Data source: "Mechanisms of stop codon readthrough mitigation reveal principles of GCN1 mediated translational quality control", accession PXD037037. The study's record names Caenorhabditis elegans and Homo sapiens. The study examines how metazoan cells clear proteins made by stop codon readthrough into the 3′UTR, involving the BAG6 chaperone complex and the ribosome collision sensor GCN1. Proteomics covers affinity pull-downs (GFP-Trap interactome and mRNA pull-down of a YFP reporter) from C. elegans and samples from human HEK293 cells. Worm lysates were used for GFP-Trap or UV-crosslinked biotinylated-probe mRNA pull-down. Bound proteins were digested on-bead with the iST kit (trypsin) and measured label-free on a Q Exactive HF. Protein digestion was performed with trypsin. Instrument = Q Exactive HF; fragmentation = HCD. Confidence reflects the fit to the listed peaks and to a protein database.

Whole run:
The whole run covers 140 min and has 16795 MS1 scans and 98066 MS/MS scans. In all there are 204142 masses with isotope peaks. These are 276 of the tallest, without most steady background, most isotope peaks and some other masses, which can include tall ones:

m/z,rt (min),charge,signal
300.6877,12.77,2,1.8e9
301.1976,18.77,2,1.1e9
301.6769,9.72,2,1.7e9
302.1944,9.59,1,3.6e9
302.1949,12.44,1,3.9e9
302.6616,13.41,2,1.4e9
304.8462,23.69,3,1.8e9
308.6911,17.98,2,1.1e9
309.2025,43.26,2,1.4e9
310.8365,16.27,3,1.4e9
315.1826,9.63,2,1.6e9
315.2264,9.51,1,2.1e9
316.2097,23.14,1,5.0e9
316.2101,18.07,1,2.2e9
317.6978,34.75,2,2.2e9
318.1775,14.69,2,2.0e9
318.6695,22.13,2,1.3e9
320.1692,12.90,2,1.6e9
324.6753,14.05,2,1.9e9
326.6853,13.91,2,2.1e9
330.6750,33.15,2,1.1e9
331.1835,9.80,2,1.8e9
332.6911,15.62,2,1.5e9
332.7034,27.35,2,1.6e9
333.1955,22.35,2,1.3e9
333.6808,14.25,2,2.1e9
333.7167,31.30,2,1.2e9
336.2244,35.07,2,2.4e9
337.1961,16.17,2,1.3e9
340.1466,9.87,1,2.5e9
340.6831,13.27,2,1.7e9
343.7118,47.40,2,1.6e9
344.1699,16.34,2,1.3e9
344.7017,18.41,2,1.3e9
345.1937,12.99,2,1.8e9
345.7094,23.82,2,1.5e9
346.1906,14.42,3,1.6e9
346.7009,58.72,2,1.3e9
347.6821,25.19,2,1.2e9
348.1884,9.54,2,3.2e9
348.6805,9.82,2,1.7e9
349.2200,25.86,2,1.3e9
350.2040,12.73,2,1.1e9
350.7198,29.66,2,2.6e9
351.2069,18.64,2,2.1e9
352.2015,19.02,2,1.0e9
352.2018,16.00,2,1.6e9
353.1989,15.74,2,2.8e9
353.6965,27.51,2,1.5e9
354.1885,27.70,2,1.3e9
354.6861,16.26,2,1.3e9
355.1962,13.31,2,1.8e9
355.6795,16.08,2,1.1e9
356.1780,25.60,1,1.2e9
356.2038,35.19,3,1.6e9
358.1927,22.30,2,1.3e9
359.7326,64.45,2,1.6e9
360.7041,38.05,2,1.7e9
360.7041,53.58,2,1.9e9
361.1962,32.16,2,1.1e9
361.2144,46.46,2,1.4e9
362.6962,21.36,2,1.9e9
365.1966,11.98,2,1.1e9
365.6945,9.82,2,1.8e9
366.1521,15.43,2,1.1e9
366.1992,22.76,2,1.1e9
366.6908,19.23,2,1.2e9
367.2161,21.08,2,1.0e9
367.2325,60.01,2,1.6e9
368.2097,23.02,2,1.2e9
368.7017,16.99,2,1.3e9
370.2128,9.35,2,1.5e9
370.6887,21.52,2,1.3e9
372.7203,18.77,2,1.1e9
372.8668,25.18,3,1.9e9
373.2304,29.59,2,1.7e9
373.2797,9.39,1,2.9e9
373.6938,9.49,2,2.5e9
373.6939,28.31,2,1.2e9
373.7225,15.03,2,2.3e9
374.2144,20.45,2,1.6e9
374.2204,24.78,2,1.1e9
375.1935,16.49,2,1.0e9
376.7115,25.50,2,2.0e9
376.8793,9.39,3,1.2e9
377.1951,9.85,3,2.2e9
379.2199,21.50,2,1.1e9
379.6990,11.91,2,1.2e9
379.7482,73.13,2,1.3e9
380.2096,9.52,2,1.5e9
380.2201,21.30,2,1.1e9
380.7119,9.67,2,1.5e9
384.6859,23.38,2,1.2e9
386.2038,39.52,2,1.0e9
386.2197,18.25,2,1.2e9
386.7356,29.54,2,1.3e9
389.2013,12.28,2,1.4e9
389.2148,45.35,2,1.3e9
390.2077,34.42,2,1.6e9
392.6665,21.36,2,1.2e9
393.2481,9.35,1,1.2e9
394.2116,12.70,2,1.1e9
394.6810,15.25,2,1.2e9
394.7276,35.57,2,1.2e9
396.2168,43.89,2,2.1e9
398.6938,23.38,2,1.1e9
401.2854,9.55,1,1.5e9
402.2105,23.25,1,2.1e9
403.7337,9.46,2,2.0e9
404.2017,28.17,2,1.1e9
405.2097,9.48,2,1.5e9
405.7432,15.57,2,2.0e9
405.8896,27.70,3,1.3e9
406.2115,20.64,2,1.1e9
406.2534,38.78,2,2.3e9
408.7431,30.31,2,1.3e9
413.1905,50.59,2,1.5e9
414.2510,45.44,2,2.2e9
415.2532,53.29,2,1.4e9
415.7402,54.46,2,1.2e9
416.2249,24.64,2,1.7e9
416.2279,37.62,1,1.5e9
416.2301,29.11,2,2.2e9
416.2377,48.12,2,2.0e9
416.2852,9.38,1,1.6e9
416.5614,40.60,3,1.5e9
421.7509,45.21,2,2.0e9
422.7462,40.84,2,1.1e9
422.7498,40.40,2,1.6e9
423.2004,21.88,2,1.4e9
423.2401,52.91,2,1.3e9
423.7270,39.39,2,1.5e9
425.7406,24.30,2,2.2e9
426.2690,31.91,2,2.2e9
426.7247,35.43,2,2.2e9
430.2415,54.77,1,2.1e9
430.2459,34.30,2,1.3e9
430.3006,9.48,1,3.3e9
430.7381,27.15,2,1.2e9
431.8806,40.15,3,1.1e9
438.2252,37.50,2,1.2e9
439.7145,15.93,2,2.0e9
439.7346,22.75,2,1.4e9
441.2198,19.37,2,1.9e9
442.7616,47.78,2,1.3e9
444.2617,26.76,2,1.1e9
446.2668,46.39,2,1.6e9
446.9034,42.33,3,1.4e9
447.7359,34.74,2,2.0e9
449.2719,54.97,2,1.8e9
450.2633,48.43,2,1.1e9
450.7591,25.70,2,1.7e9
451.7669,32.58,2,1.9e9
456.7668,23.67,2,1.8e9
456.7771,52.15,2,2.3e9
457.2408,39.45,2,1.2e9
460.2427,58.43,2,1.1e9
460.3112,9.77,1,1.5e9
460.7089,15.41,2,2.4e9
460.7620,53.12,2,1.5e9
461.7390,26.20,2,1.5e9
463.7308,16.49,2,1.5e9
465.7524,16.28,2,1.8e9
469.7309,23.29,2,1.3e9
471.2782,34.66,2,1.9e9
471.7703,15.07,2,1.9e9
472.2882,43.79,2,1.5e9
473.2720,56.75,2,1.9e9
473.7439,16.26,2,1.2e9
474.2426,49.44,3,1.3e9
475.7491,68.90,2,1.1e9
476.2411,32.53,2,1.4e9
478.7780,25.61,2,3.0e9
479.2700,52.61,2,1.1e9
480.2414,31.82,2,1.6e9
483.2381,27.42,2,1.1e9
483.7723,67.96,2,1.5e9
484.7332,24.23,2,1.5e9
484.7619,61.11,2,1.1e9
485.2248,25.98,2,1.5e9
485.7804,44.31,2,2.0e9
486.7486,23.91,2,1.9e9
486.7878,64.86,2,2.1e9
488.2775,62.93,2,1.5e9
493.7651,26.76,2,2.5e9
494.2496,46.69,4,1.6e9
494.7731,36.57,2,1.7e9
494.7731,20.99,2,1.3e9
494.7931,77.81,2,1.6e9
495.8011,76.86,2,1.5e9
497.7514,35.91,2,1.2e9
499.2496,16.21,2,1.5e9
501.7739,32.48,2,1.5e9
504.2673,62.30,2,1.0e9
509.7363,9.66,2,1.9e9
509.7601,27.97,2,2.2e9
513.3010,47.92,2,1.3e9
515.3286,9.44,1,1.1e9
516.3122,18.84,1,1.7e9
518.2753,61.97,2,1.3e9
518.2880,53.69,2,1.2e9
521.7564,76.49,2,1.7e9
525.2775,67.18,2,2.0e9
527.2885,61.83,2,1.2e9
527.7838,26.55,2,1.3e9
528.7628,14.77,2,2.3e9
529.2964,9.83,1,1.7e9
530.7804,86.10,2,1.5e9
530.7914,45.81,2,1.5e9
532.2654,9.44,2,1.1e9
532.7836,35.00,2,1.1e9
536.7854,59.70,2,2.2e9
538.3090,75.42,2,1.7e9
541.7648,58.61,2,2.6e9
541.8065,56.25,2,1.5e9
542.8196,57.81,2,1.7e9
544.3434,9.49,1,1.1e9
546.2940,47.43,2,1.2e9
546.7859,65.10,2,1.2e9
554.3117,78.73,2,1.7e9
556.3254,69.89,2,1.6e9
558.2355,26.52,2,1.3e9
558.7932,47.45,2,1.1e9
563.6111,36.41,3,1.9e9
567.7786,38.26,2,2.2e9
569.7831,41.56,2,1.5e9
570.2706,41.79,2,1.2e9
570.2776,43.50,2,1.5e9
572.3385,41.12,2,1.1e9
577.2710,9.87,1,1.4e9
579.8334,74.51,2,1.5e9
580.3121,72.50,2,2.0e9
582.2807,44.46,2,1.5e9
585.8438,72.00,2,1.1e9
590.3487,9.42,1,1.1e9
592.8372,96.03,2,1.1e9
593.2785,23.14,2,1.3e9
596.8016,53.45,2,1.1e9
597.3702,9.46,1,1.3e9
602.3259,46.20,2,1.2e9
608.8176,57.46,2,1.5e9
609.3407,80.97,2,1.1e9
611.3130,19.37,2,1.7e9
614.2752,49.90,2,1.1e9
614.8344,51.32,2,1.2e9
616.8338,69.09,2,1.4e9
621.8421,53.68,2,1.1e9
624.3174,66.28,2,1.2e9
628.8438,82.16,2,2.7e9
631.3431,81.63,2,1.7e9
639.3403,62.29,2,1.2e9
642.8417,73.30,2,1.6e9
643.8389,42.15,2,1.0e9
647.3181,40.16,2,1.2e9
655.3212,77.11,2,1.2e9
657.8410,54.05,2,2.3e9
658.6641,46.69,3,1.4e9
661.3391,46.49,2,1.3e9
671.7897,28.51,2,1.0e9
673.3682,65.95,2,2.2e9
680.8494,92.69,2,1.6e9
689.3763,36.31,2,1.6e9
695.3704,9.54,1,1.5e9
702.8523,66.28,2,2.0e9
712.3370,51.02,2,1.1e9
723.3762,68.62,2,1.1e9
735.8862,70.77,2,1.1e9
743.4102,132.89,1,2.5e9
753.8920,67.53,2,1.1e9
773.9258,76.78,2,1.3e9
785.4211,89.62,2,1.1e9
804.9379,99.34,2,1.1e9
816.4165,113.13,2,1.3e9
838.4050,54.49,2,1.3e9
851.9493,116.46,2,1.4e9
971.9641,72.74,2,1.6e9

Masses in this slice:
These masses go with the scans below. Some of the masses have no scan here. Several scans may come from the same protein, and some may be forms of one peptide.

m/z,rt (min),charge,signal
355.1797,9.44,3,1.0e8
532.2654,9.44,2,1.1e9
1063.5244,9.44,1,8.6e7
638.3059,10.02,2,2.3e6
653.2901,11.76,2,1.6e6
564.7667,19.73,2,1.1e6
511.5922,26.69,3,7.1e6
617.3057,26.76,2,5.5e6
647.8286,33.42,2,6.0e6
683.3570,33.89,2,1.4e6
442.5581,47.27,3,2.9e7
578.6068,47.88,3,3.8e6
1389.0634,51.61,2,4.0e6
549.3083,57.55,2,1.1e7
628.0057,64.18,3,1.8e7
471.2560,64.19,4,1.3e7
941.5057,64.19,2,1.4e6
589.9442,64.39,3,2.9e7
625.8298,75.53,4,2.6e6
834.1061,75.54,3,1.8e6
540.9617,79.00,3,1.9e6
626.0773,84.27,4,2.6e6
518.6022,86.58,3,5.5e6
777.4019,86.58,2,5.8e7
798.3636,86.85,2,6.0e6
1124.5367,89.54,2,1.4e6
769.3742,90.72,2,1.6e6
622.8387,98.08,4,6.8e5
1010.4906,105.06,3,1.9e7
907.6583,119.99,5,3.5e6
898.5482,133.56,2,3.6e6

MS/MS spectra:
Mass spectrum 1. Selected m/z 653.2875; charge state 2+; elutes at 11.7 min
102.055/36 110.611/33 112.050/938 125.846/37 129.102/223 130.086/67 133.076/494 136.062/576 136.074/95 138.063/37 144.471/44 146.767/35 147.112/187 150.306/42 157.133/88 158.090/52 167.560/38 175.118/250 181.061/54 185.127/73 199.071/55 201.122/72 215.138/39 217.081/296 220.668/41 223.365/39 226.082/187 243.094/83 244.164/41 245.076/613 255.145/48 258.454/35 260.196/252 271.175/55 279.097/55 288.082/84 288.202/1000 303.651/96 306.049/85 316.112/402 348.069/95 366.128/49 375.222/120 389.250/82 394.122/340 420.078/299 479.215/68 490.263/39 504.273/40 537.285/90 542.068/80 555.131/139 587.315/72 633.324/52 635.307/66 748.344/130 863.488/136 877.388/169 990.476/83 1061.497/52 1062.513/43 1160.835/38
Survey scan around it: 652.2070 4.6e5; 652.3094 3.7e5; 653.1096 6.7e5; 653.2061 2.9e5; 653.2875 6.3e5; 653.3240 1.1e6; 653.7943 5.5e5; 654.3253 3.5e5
Proposed peptides:
* DEALEDEDNKK: 0.90
Source protein: Eukaryotic translation initiation factor 2 subunit 2 (EIF2S2, P20042, Homo sapiens)
Fragment matches: y1 +K (147.112) | y3 +NK (389.250) | y4 +D (504.273) | y5 +E (633.324) | y6 +D (748.344) | y7 +E (877.388) | y8 +L (990.476) | y9 +A (1061.497) | b2 +DE (245.076) | b3 +A (316.112) | y1-H2O (129.102) | y1-NH3 (130.086) | a2 (217.081) | Imm-E (102.055)

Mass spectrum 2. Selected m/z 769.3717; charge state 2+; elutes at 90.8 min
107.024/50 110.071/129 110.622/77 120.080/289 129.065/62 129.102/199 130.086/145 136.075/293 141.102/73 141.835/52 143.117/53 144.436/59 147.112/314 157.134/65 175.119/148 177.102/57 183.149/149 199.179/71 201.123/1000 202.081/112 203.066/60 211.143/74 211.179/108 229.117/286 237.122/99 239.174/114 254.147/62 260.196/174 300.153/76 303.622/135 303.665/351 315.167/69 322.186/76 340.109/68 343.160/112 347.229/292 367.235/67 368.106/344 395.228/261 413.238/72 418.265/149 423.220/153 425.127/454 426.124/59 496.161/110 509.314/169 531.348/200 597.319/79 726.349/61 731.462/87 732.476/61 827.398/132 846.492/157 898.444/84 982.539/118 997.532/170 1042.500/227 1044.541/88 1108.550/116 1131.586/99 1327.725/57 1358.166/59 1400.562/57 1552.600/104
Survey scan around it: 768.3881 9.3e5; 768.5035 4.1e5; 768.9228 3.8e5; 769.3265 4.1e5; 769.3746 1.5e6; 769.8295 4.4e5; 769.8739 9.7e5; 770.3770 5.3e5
Proposed peptides:
* DLNSDM[Oxidation]DSILASLK: 0.99
Source protein: Trifunctional enzyme subunit alpha, mitochondrial (HADHA, P40939, Homo sapiens)
Fragment matches: y1 +K (147.112) | y2 +L (260.196) | y3 +S (347.229) | y4 +A (418.265) | y5 +L (531.348) | y7 +SI (731.462) | y8 +D (846.492) | y10 +DM[Oxidation] (1108.550) | b2 +DL (229.117) | b3 +N (343.160) | y1-H2O (129.102) | y1-NH3 (130.086) | y11-CH4SO (1131.586) | a2 (201.123) | a3 (315.167)

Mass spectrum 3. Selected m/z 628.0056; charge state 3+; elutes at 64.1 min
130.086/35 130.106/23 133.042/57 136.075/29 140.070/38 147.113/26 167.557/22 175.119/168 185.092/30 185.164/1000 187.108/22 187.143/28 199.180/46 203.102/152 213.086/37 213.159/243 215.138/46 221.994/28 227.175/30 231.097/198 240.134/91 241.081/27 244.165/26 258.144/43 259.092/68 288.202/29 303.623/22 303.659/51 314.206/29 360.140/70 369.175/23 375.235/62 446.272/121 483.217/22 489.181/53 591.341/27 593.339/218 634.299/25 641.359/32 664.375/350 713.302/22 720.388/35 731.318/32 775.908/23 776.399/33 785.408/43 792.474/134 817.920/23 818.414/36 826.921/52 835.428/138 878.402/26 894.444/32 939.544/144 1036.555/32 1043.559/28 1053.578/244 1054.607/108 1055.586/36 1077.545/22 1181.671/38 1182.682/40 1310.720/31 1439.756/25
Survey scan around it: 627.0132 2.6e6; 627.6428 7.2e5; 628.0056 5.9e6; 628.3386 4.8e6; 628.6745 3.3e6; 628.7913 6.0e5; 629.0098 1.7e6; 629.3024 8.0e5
Proposed peptides:
* VITEEEKNFKAFASLR: 0.99
Source protein: Large ribosomal subunit protein eL13 (RPL13, P26373, Homo sapiens)
Fragment matches: y1 +R (175.119) | y2 +L (288.202) | y3 +S (375.235) | y4 +A (446.272) | y5 +F (593.339) | y6 +A (664.375) | y7 +K (792.474) | y8 +F (939.544) | y9 +N (1053.578) | y10 +K (1181.671) | y10++ (591.341) | y11 +E (1310.720) | y12 +E (1439.756) | y12++ (720.388) | y14++ +TE (835.428) | b2 +VI (213.159) | b3 +T (314.206) | y9-NH3 (1036.555) | y13-H2O++ (775.908) | y13-NH3++ (776.399) | y14-NH3++ (826.921) | a2 (185.164) | internal-IT-CO (187.143) | internal-TE-CO (203.102) | internal-TE-H2O (213.086) | internal-IT (215.138) | internal-TE (231.097) | internal-EK-H2O (240.134) | internal-EE-H2O (241.081) | internal-EK (258.144) | internal-EE (259.092) | internal-TEE (360.140) | internal-TEEE (489.181) | y10 M+1 (1182.682)

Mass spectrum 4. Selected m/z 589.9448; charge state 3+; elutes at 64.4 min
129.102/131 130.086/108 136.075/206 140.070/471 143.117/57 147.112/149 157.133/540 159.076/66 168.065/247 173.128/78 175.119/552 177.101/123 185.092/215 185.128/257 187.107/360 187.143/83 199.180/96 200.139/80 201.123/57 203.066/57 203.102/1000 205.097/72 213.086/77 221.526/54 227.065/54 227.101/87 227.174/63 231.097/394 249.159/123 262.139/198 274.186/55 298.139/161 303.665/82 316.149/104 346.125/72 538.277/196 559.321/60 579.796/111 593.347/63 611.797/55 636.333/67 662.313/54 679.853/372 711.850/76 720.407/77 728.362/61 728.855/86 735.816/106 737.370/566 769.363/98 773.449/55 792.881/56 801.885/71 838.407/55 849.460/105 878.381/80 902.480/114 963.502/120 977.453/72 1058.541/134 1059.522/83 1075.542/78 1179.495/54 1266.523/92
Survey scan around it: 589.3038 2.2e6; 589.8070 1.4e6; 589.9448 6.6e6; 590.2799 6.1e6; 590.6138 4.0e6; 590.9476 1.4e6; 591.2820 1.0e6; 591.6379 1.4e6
Proposed peptides: no confident match

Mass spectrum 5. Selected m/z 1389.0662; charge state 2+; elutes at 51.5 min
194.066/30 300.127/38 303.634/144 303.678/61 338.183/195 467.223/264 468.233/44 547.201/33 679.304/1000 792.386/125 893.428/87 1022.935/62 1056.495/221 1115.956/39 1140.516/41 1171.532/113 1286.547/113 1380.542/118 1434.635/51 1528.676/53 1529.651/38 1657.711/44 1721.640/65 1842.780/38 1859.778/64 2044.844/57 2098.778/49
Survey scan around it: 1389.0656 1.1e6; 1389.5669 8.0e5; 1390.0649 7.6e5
Proposed peptides:
* DTSENADGQSDENKDDYTIPDEYR: 0.99
Source protein: Matrin-3 (MATR3, P43243, Homo sapiens)
Fragment matches: y2 +YR (338.183) | y3 +E (467.223) | y5 +PD (679.304) | y6 +I (792.386) | y7 +T (893.428) | y8 +Y (1056.495) | y9 +D (1171.532) | y10 +D (1286.547) | y12 +NK (1528.676) | y13 +E (1657.711) | y15 +SD (1859.778) | y17 +GQ (2044.844) | y17++ (1022.935) | y19++ +AD (1115.956) | b5 (547.201) | b16 (1721.640) | y15-NH3 (1842.780) | precursor-NH3++ (1380.542)

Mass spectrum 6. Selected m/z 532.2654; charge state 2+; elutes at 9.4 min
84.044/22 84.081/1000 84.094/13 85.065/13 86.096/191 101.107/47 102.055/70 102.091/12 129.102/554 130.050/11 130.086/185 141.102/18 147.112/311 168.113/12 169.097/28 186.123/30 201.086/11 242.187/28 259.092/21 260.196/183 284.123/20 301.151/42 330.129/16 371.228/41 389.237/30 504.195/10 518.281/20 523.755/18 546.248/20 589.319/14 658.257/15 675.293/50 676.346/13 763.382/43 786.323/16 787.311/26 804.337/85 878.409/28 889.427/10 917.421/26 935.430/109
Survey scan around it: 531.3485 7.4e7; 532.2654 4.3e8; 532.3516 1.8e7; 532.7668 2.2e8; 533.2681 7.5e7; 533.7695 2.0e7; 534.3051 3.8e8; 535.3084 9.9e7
Proposed peptides:
* KGDSSAEELK: 0.99
Source protein: Large ribosomal subunit protein eL13 (RPL13, P26373, Homo sapiens) (or a close relative)
Fragment matches: y1 +K (147.112) | y2 +L (260.196) | y3 +E (389.237) | y4 +E (518.281) | y5 +A (589.319) | y6 +S (676.346) | y7 +S (763.382) | y8 +D (878.409) | y9 +G (935.430) | b2 +KG (186.123) | b3 +D (301.151) | b6 +SSA (546.248) | b7 +E (675.293) | b8 +E (804.337) | b9 +L (917.421) | y1-H2O (129.102) | y1-NH3 (130.086) | y2-H2O (242.187) | y3-H2O (371.228) | b2-H2O (168.113) | b2-NH3 (169.097) | b3-NH3 (284.123) | b8-H2O (786.323) | b8-NH3 (787.311) | a1 (101.107) | a9 (889.427) | precursor-NH3++ (523.755) | internal-AE (201.086) | internal-EE (259.092) | internal-AEE (330.129) | Imm-E-H2O (84.044) | Imm-K-NH3 (84.081) | Imm-L/I (86.096) | Imm-E (102.055)

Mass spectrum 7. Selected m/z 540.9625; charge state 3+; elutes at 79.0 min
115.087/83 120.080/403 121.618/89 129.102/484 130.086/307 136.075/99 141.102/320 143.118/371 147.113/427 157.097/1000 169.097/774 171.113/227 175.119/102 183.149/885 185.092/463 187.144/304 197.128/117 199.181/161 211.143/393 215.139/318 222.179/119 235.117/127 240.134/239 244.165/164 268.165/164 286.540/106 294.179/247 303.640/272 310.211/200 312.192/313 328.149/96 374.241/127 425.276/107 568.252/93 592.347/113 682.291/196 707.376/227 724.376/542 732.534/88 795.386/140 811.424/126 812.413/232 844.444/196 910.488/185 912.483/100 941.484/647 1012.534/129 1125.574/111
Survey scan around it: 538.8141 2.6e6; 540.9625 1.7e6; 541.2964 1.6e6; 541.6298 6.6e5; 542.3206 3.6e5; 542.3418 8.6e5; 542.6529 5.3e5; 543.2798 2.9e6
Proposed peptides:
* TLPPSLSWFGAVAFK: 0.95
Source protein: Calponin-homology (CH) domain-containing protein (cpt-2, G5ECS9, Caenorhabditis elegans)
Fragment matches: y1 +K (147.113) | y2 +F (294.179) | y5++ +AVA (268.165) | y6 +G (592.347) | y9 +SWF (1012.534) | b2 +TL (215.139) | b3 +P (312.192) | y1-H2O (129.102) | y1-NH3 (130.086) | b2-H2O (197.128) | a2 (187.144) | Imm-F (120.080)

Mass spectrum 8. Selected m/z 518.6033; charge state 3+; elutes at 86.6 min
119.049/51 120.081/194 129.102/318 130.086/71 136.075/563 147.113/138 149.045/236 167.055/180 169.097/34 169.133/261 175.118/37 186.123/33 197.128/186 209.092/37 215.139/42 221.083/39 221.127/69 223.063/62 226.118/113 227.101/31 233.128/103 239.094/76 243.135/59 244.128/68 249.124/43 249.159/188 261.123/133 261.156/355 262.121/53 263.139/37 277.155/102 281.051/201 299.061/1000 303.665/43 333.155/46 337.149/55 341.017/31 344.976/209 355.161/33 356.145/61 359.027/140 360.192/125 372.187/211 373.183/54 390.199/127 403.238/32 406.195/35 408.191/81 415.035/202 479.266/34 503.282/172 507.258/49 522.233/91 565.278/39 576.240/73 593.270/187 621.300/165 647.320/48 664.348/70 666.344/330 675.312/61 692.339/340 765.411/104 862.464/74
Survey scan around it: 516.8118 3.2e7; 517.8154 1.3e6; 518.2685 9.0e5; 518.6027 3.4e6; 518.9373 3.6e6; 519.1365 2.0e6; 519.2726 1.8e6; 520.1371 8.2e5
Proposed peptides:
* VPYFNAPVYLENK: 0.99
Source protein: H/ACA ribonucleoprotein complex subunit 1 (GAR1, Q9NY12, Homo sapiens)
Fragment matches: y1 +K (147.113) | y2 +N (261.156) | y3 +E (390.199) | y4 +L (503.282) | y5 +Y (666.344) | y6 +V (765.411) | y7 +P (862.464) | b2 +VP (197.128) | b3 +Y (360.192) | b4 +F (507.258) | b5 +N (621.300) | b6 +A (692.339) | y1-H2O (129.102) | y1-NH3 (130.086) | y2-NH3 (244.128) | y3-H2O (372.187) | b6-NH3 (675.312) | a2 (169.133) | a4 (479.266) | a6 (664.348) | internal-AP (169.097) | internal-LE-CO (215.139) | internal-PY-CO (233.128) | internal-LE (243.135) | internal-YL-CO (249.159) | internal-PY (261.123) | internal-VY (263.139) | internal-YL (277.155) | internal-FNA (333.155) | internal-YLE (406.195) | internal-PYF (408.191) | internal-PYFN (522.233) | internal-PYFNA (593.270) | Imm-F (120.081) | Imm-Y (136.075)

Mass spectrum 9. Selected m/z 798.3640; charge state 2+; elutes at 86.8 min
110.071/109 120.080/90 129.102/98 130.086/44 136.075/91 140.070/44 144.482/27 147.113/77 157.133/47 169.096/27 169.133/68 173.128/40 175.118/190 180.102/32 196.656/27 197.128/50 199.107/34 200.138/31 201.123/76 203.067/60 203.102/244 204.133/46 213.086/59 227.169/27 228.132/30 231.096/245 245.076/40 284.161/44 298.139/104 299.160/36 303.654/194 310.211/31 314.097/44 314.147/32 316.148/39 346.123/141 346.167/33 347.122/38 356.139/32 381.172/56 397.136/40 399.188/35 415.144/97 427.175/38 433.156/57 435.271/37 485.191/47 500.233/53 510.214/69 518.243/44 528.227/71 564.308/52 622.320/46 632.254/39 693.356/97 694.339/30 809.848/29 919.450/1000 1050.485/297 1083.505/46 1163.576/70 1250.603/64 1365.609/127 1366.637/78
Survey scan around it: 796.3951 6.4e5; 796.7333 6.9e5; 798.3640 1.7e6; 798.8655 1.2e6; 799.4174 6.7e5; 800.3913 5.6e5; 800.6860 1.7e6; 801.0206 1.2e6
Proposed peptides:
* TEDSLMPEEEFLR: 0.99
Source protein: Splicing factor 3A subunit 1 (SF3A1, Q15459, Homo sapiens)
Fragment matches: y1 +R (175.118) | y3 +FL (435.271) | y4 +E (564.308) | y5 +E (693.356) | y7 +PE (919.450) | y8 +M (1050.485) | y9 +L (1163.576) | y10 +S (1250.603) | y11 +D (1365.609) | b2 +TE (231.096) | b3 +D (346.123) | b4 +S (433.156) | b2-H2O (213.086) | b4-H2O (415.144) | b5-H2O (528.227) | a2 (203.102) | internal-SL-CO (173.128) | internal-SL (201.123) | internal-DS (203.067) | internal-ED (245.076) | internal-DSL-H2O (298.139) | internal-DSL (316.148) | internal-PEEEF (632.254) | Imm-F (120.080)

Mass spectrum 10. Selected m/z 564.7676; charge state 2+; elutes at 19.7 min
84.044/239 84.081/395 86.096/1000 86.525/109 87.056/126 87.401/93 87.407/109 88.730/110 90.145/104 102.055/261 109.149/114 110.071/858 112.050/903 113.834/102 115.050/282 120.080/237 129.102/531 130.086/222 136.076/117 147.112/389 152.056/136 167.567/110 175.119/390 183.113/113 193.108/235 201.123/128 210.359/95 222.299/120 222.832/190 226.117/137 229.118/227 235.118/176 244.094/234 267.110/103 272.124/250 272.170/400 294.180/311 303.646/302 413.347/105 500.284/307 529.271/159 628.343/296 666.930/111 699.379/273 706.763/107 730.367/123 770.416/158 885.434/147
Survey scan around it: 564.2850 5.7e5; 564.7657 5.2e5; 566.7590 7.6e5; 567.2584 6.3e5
Proposed peptides:
* GGEDAAVQEPR: 0.99
Source protein: Solute carrier family 38 member 10 (SLC38A10, Q9HBR0, Homo sapiens)
Fragment matches: y1 +R (175.119) | y2 +P (272.170) | y4 +QE (529.271) | y5 +V (628.343) | y6 +A (699.379) | y7 +A (770.416) | y8 +D (885.434) | b2 +GG (115.050) | b3 +E (244.094) | a2 (87.056) | Imm-E-H2O (84.044) | Imm-E (102.055)

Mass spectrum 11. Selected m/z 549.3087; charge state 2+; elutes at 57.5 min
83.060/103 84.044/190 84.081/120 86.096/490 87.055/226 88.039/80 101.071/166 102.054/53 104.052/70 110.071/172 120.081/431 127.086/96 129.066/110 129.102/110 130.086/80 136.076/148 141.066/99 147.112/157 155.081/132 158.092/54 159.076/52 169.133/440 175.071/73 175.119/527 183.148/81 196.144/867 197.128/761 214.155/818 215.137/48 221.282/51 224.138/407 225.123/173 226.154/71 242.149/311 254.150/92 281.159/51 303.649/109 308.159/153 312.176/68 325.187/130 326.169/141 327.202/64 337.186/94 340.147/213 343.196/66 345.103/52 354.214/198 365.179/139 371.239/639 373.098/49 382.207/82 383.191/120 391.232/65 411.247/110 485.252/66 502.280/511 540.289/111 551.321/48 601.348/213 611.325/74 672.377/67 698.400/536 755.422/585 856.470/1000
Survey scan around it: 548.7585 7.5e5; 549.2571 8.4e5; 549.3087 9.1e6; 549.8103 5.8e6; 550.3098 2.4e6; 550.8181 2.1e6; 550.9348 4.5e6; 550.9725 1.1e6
Proposed peptides:
* QLTGPVMPVR: 0.99
Source protein: Large ribosomal subunit protein eL13 (RPL13, P26373, Homo sapiens)
Fragment matches: y1 +R (175.119) | y3 +PV (371.239) | y4 +M (502.280) | y5 +V (601.348) | y6 +P (698.400) | y7 +G (755.422) | y8 +T (856.470) | b2 +QL (242.149) | b3 +T (343.196) | y1-NH3 (158.092) | y3-NH3 (354.214) | y4-NH3 (485.252) | b2-H2O (224.138) | b2-NH3 (225.123) | b3-H2O (325.187) | b3-NH3 (326.169) | b4-H2O (382.207) | b4-NH3 (383.191) | a1 (101.071) | a2 (214.155) | internal-GP-CO (127.086) | internal-TG-H2O (141.066) | internal-GP (155.081) | internal-TG (159.076) | internal-PV-CO (169.133) | internal-PV (197.128) | internal-LT (215.137) | internal-GPV (254.150) | Imm-Q-NH3 (84.044) | Imm-L/I (86.096) | Imm-M (104.052)

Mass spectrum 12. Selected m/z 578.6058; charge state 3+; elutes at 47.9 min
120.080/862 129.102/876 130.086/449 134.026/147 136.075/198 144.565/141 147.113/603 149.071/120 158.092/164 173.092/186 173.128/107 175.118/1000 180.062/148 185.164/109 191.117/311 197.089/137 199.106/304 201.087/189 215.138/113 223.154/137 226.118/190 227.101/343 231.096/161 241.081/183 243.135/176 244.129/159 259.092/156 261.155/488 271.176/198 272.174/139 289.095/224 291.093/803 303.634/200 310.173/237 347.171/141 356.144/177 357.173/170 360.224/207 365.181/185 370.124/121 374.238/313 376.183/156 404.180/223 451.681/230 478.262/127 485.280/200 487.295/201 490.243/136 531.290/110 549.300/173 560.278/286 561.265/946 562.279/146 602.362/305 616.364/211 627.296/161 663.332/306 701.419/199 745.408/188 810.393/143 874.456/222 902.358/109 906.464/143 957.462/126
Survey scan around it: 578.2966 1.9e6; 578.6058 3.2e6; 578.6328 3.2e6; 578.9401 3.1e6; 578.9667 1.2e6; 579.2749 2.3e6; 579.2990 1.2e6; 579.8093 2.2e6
Proposed peptides:
* AFDRHC[Carbamidomethyl]N[Deamidated]MVLENVK: 0.95
Source protein: Small nuclear ribonucleoprotein Sm D2 (SNRPD2, P62316, Homo sapiens) (or a close relative)
Fragment matches: y1 +K (147.113) | y3 +NV (360.224) | y6 +VLE (701.419) | b4 (490.243) | b5 +H (627.296) | b7 +C[Carbamidomethyl]N[Deamidated] (902.358) | b7++ (451.681) | y1-H2O (129.102) | y1-NH3 (130.086) | a2 (191.117) | Imm-F (120.080)

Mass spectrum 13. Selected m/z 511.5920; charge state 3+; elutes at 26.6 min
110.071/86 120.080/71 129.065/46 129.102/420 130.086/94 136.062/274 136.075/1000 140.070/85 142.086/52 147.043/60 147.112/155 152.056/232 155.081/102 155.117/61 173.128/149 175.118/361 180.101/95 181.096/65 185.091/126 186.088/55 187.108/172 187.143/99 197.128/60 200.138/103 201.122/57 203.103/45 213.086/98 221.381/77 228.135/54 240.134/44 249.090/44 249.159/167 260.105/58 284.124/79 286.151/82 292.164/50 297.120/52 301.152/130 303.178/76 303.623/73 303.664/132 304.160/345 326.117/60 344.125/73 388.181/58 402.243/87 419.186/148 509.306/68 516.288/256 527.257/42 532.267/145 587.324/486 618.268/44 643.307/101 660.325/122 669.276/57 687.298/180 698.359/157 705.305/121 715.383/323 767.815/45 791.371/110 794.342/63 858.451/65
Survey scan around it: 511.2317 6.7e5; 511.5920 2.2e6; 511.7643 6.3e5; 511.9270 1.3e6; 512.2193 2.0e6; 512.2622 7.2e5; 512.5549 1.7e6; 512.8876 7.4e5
Proposed peptides:
* NK[Carboxymethyl]STESLQANVQR: 0.75
* something unlisted: 0.25
Source protein: Large ribosomal subunit protein eL13 (RPL13, P26373, Homo sapiens), if the peptide is right
Fragment matches: y1 +R (175.118) | y2 +Q (303.178) | y3 +V (402.243) | y4 +N (516.288) | y5 +A (587.324) | y6 +Q (715.383) | b2 +NK[Carboxymethyl] (301.152) | b3 +S (388.181) | b5 +TE (618.268) | b6 +S (705.305) | y2-NH3 (286.151) | y6-NH3 (698.359) | b2-NH3 (284.124) | b6-H2O (687.298)

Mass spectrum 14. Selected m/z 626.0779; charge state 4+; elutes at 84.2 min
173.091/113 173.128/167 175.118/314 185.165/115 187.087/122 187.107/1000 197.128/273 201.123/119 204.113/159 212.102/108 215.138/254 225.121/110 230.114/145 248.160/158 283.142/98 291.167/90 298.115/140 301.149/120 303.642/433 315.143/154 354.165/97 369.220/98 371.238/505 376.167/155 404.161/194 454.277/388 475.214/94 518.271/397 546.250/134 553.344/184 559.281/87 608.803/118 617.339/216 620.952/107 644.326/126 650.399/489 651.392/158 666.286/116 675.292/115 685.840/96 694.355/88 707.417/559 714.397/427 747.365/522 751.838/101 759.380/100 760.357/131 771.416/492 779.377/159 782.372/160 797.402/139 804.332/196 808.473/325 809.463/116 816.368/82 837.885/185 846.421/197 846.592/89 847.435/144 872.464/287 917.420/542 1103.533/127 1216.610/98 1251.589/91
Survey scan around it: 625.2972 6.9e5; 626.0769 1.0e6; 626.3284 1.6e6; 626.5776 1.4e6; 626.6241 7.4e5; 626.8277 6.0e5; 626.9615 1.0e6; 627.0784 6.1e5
Compared with scan 6, this peptide measures about 1437.77 Da heavier. Recurring here: that scan's b3, b6, b7, b8 and b9.
Proposed peptides:
* KGDSSAEELK[Carboxymethyl]LATQLTGPVM[Oxidation]PVR: 0.75
* something unlisted: 0.25
Source protein: Large ribosomal subunit protein eL13 (RPL13, P26373, Homo sapiens), if the peptide is right
Fragment matches: y1 +R (175.118) | y3 +PV (371.238) | y4 +M[Oxidation] (518.271) | y5 +V (617.339) | y6 +P (714.397) | y7 +G (771.416) | y8 +T (872.464) | b3 +KGD (301.149) | b5 +SS (475.214) | b6 +A (546.250) | b7 +E (675.292) | b8 +E (804.332) | b9 +L (917.420) | b10 +K[Carboxymethyl] (1103.533) | b11 +L (1216.610) | b11++ (608.803) | b12++ +A (644.326) | y4-CH4SO (454.277) | y5-CH4SO (553.344) | y6-CH4SO (650.399) | y7-CH4SO (707.417) | b3-H2O (283.142) | b13-H2O++ (685.840)

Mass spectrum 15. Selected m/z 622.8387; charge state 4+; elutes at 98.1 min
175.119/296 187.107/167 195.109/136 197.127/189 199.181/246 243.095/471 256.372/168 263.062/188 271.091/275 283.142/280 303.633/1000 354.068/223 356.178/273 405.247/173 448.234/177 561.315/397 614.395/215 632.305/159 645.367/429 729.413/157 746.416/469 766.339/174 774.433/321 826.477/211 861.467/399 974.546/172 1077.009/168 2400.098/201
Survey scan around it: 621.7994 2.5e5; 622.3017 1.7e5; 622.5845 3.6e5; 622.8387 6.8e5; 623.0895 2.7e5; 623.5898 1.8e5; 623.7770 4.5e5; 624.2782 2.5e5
Proposed peptides:
* VPPPPETPM[Oxidation]PPPLPPTPDQVIVR isolated at M+1: 0.85
* something unlisted: 0.15
Source protein: Splicing factor 3A subunit 1 (SF3A1, Q15459, Homo sapiens)
Fragment matches: y1 +R (175.119) | y5 (614.395) | y6 +D (729.413) | y7 +P (826.477) | y10++ +PPT (561.315) | b2 +VP (197.127)

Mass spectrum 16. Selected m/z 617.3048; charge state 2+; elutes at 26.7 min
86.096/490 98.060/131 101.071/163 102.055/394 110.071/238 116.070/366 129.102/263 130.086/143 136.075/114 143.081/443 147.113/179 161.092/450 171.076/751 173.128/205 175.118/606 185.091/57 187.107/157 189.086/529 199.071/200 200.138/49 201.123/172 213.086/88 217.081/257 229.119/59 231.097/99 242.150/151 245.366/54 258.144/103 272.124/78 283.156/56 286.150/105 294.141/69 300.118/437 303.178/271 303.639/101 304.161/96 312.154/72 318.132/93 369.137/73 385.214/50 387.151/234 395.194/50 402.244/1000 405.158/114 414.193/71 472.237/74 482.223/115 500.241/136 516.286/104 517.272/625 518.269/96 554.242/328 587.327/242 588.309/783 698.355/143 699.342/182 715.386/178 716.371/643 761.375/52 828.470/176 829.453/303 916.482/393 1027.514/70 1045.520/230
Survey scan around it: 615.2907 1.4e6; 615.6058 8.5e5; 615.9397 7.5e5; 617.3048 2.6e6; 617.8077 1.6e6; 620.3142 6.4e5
Proposed peptides:
* STESLQAN[Deamidated]VQR: 0.98
Source protein: Large ribosomal subunit protein eL13 (RPL13, P26373, Homo sapiens)
Fragment matches: y1 +R (175.118) | y2 +Q (303.178) | y3 +V (402.244) | y4 +N[Deamidated] (517.272) | y5 +A (588.309) | y6 +Q (716.371) | y7 +L (829.453) | y8 +S (916.482) | y9 +E (1045.520) | b2 +ST (189.086) | b3 +E (318.132) | b4 +S (405.158) | y2-NH3 (286.150) | y3-NH3 (385.214) | y9-H2O (1027.514) | b2-H2O (171.076) | b3-H2O (300.118) | b4-H2O (387.151) | b5-H2O (500.241) | a2 (161.092) | internal-SL-CO (173.128) | internal-ES-H2O (199.071) | internal-SL (201.123) | internal-TE-H2O (213.086) | internal-ES (217.081) | internal-TE (231.097) | internal-LQ (242.150) | Imm-L/I (86.096) | Imm-Q (101.071) | Imm-E (102.055)

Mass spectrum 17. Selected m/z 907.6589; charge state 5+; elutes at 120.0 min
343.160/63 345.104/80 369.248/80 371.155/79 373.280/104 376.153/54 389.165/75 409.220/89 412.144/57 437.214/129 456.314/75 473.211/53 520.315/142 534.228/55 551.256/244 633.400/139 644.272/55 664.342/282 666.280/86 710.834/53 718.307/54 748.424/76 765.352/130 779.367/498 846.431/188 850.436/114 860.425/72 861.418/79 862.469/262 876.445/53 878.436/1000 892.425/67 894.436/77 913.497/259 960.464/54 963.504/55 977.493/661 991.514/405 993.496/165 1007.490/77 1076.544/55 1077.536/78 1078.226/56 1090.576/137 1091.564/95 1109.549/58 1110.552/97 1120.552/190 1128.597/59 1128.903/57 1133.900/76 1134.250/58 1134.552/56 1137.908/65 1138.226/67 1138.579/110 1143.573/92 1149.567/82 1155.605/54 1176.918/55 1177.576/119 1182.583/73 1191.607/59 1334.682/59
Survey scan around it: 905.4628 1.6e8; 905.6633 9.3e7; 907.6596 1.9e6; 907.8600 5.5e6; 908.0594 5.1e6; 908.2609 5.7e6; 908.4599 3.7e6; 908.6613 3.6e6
Proposed peptides: no reliable match

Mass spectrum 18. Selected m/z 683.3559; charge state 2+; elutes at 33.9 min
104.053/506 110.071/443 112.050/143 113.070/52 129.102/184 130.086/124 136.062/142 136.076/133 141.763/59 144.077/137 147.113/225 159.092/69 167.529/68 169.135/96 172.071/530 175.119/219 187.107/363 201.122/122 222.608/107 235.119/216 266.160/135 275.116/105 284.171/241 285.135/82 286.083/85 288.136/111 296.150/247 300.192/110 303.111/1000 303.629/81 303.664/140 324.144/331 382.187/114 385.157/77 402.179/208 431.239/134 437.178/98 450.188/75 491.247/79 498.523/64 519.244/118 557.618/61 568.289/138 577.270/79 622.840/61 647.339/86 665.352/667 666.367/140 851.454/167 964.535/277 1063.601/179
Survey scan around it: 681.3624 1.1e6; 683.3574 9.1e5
Proposed peptides:
* NGMVLK[Carboxymethyl]PHFHK: 0.75
* something unlisted: 0.25
Source protein: Large ribosomal subunit protein eL13 (RPL13, P26373, Homo sapiens), if the peptide is right
Fragment matches: y1 +K (147.113) | y2 +H (284.171) | y3 +F (431.239) | y5 +PH (665.352) | y6 +K[Carboxymethyl] (851.454) | y7 +L (964.535) | y8 +V (1063.601) | b2 +NG (172.071) | b3 +M (303.111) | b4 +V (402.179) | y1-H2O (129.102) | y1-NH3 (130.086) | y2-H2O (266.160) | b3-NH3 (286.083) | b4-NH3 (385.157) | a2 (144.077) | a3 (275.116) | internal-PH (235.119) | internal-HF (285.135) | internal-GMV (288.136) | internal-LK[Carboxymethyl] (300.192) | internal-PHF (382.187) | internal-PHFH (519.244) | internal-K[Carboxymethyl]PHF (568.289) | Imm-M (104.053) | Imm-H (110.071)

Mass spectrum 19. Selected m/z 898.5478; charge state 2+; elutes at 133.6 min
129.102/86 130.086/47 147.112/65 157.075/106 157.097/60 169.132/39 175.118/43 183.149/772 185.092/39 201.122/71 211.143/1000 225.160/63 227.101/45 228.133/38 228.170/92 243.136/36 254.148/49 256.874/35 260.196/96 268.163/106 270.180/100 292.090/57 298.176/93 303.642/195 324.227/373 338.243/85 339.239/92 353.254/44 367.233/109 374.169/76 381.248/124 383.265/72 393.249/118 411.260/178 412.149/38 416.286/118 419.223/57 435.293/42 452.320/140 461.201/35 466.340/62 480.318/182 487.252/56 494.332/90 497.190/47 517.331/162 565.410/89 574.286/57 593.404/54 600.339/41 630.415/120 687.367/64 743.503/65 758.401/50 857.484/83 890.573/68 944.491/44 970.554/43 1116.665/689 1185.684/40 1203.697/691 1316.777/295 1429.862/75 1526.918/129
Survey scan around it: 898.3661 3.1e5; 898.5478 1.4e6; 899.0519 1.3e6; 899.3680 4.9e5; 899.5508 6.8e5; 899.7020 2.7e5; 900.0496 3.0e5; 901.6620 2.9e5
Proposed peptides:
* VGLPLLSPEFLLTGVLK: 0.99
Source protein: Mediator of DNA damage checkpoint protein 1 (MDC1, Q14676, Homo sapiens)
Fragment matches: y1 +K (147.112) | y2 +L (260.196) | y4 +GV (416.286) | y5 +T (517.331) | y6 +L (630.415) | y7 +L (743.503) | y8 +F (890.573) | y10 +PE (1116.665) | y11 +S (1203.697) | y12 +L (1316.777) | y13 +L (1429.862) | y14 +P (1526.918) | b2 +VG (157.097) | b3 +L (270.180) | b4 +P (367.233) | b5 +L (480.318) | b6 +L (593.404) | y1-NH3 (130.086) | y11-H2O (1185.684) | a2 (129.102) | a4 (339.239) | a5 (452.320) | internal-GLP (268.163) | internal-LSP (298.176) | internal-LPL (324.227) | internal-PEF (374.169) | internal-GLPL (381.248) | internal-PLLS (411.260) | internal-SPEF (461.201) | internal-PEFL (487.252) | internal-PEFLL (600.339)

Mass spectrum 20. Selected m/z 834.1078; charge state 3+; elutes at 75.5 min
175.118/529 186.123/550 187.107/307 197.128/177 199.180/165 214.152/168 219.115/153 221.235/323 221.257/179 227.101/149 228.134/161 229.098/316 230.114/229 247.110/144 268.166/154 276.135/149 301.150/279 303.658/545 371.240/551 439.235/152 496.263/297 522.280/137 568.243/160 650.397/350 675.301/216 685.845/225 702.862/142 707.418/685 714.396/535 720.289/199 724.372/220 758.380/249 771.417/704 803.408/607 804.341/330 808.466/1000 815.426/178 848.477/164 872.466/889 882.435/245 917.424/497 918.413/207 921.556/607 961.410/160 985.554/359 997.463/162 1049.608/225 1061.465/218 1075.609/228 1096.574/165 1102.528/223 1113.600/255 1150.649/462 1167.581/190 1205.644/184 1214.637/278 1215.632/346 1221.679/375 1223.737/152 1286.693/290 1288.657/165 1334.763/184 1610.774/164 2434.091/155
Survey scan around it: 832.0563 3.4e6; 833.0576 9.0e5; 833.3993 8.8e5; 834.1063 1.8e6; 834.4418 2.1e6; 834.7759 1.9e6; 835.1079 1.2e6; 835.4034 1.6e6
Against scan 6, this peptide measures about 1436.79 Da heavier. Recurring here: that scan's b2, b3, b7, b8 and b9.
Proposed peptides:
* KGDSSAEELK[Carbamidomethyl]LATQLTGPVM[Oxidation]PVR: 0.90
Source protein: Large ribosomal subunit protein eL13 (RPL13, P26373, Homo sapiens)
Fragment matches: y1 +R (175.118) | y3 +PV (371.240) | y6 +PVM[Oxidation] (714.396) | y7 +G (771.417) | y8 +T (872.466) | y9 +L (985.554) | y10 +Q (1113.600) | y11 +T (1214.637) | b2 +KG (186.123) | b3 +D (301.150) | b7 (675.301) | b8 +E (804.341) | b9 +L (917.424) | b10 +K[Carbamidomethyl] (1102.528) | b11 +L (1215.632) | b14++ +ATQ (758.380) | y6-CH4SO (650.397) | y7-CH4SO (707.418) | y8-CH4SO (808.466) | y9-CH4SO (921.556) | y10-CH4SO (1049.608) | y10-NH3 (1096.574) | y11-CH4SO (1150.649) | b13-NH3++ (685.845)

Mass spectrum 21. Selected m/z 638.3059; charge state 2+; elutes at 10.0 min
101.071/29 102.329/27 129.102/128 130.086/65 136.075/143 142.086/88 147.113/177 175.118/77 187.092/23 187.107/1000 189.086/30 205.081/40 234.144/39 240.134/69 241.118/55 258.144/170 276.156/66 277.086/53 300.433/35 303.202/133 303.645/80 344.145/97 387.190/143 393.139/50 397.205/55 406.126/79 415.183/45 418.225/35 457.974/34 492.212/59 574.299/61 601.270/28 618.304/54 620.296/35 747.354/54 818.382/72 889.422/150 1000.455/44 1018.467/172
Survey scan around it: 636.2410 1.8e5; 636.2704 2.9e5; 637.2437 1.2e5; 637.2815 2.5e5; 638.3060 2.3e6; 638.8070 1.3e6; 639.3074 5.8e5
Proposed peptides:
* AK[Carboxymethyl]EAAEQDVEK: 0.75
* something unlisted: 0.25
Source protein: Large ribosomal subunit protein eL13 (RPL13, P26373, Homo sapiens), if the peptide is right
Fragment matches: y1 +K (147.113) | y2 +E (276.156) | y5 +QDV (618.304) | y6 +E (747.354) | y7 +A (818.382) | y8 +A (889.422) | y9 +E (1018.467) | b2 +AK[Carboxymethyl] (258.144) | b3 +E (387.190) | b9 (1000.455) | y1-H2O (129.102) | y1-NH3 (130.086) | b2-H2O (240.134) | b2-NH3 (241.118) | b9-NH3++ (492.212) | internal-DVE (344.145) | Imm-Q (101.071)

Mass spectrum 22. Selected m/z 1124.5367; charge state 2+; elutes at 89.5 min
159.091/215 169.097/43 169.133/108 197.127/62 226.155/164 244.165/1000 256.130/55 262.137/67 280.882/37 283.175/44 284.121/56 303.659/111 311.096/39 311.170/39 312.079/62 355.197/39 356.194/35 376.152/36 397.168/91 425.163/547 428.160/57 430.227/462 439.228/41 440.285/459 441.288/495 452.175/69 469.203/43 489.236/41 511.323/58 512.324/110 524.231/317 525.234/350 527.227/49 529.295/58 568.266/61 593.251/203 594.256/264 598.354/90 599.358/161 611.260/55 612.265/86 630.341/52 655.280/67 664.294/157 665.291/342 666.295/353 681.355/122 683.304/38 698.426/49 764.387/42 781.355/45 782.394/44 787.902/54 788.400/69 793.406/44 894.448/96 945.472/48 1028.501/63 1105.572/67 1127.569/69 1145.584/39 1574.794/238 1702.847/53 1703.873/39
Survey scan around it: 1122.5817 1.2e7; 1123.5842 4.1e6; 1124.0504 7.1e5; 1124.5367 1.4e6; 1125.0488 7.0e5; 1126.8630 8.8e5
Proposed peptides:
* GDWSVGAPGGVQEITYTVPADK isolated at M+1: 0.90
Source protein: Far upstream element-binding protein 3 (FUBP3, Q96I24, Homo sapiens)
Fragment matches: y2 +DK (262.137) | y4 +PA (430.227) | y5 +V (529.295) | y6 +T (630.341) | y7 +Y (793.406) | y8 +T (894.448) | y15 (1574.794) | y15++ (787.902) | y17 +GA (1702.847) | b5-H2O (527.227) | b7-H2O (655.280) | Imm-W (159.091) | y15++ M+1 (788.400)

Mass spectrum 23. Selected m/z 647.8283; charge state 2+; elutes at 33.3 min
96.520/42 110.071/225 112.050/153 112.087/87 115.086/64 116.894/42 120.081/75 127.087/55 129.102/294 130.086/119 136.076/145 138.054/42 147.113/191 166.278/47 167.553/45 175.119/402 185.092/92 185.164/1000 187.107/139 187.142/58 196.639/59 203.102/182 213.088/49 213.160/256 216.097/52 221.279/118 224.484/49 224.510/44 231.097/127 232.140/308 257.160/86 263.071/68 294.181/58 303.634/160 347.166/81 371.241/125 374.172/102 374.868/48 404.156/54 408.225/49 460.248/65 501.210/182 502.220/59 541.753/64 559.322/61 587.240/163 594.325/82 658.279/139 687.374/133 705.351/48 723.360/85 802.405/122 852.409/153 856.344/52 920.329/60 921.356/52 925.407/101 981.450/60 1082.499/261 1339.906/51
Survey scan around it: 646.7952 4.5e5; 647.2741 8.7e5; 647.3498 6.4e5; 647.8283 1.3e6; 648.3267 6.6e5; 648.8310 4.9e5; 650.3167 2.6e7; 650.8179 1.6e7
Compared with scan 3, this peptide measures about 587.35 Da lighter. The peaks in common include that scan's b2. Moved by the same mass, divided by the ion's charge: scan 3's y10 to 594.325 (y4 here), y11 to 723.360 (y5 here), y12 to 852.409 (y6 here), y14++ to 541.753 (y8++ here).
Proposed peptides:
* VITEEEK[Carboxymethyl]NFK: 0.75
* something unlisted: 0.25
Source protein: Large ribosomal subunit protein eL13 (RPL13, P26373, Homo sapiens), if the peptide is right
Fragment matches: y1 +K (147.113) | y2 +F (294.181) | y3 +N (408.225) | y4 +K[Carboxymethyl] (594.325) | y5 +E (723.360) | y6 +E (852.409) | y7 +E (981.450) | y8 +T (1082.499) | y8++ (541.753) | b2 +VI (213.160) | y1-H2O (129.102) | y1-NH3 (130.086) | y5-H2O (705.351) | a2 (185.164) | Imm-F (120.081)

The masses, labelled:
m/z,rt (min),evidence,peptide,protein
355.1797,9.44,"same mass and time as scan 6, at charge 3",KGDSSAEELK,RPL13 (or a close relative)
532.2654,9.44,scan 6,KGDSSAEELK,RPL13 (or a close relative)
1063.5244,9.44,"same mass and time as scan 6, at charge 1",KGDSSAEELK,RPL13 (or a close relative)
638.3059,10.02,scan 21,AK[Carboxymethyl]EAAEQDVEK (uncertain),"RPL13, if the peptide is right"
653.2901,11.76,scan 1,DEALEDEDNKK,EIF2S2
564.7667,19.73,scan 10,GGEDAAVQEPR,SLC38A10
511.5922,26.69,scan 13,NK[Carboxymethyl]STESLQANVQR (uncertain),"RPL13, if the peptide is right"
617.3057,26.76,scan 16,STESLQAN[Deamidated]VQR,RPL13
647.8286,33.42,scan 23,VITEEEK[Carboxymethyl]NFK (uncertain),"RPL13, if the peptide is right"
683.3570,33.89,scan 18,NGMVLK[Carboxymethyl]PHFHK (uncertain),"RPL13, if the peptide is right"
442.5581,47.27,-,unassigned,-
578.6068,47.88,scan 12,AFDRHC[Carbamidomethyl]N[Deamidated]MVLENVK,SNRPD2 (or a close relative)
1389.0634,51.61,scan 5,DTSENADGQSDENKDDYTIPDEYR,MATR3
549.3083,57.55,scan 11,QLTGPVMPVR,RPL13
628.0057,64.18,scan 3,VITEEEKNFKAFASLR,RPL13
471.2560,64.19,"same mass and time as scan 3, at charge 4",VITEEEKNFKAFASLR,RPL13
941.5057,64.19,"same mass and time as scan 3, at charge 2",VITEEEKNFKAFASLR,RPL13
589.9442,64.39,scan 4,unassigned,-
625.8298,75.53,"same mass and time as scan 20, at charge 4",KGDSSAEELK[Carbamidomethyl]LATQLTGPVM[Oxidation]PVR,RPL13
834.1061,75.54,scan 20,KGDSSAEELK[Carbamidomethyl]LATQLTGPVM[Oxidation]PVR,RPL13
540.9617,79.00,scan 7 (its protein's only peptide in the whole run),TLPPSLSWFGAVAFK,cpt-2 (rests on one peptide)
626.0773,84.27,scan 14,KGDSSAEELK[Carboxymethyl]LATQLTGPVM[Oxidation]PVR (uncertain),"RPL13, if the peptide is right"
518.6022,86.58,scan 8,VPYFNAPVYLENK,GAR1
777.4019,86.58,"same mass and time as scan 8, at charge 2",VPYFNAPVYLENK,GAR1
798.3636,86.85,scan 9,TEDSLMPEEEFLR,SF3A1
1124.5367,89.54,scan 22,GDWSVGAPGGVQEITYTVPADK isolated at M+1,FUBP3
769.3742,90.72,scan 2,DLNSDM[Oxidation]DSILASLK,HADHA
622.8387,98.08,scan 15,VPPPPETPM[Oxidation]PPPLPPTPDQVIVR isolated at M+1,SF3A1
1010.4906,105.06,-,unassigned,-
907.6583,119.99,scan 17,unassigned,-
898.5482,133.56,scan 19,VGLPLLSPEFLLTGVLK,MDC1

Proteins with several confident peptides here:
- Scans 3, 6, 11, 16 and 20: 5 peptides of Large ribosomal subunit protein eL13 (RPL13, P26373, Homo sapiens). These scans cover residues 106-116, 136-158 and 168-183 of its 211 residues. 1 of the peptides could also come from a close relative. Scans 13, 14, 18, 21 and 23 may belong here too.
- Scans 9 and 15: 2 peptides of Splicing factor 3A subunit 1 (SF3A1, Q15459, Homo sapiens). These scans cover residues 368-390 and 687-699 of its 793 residues.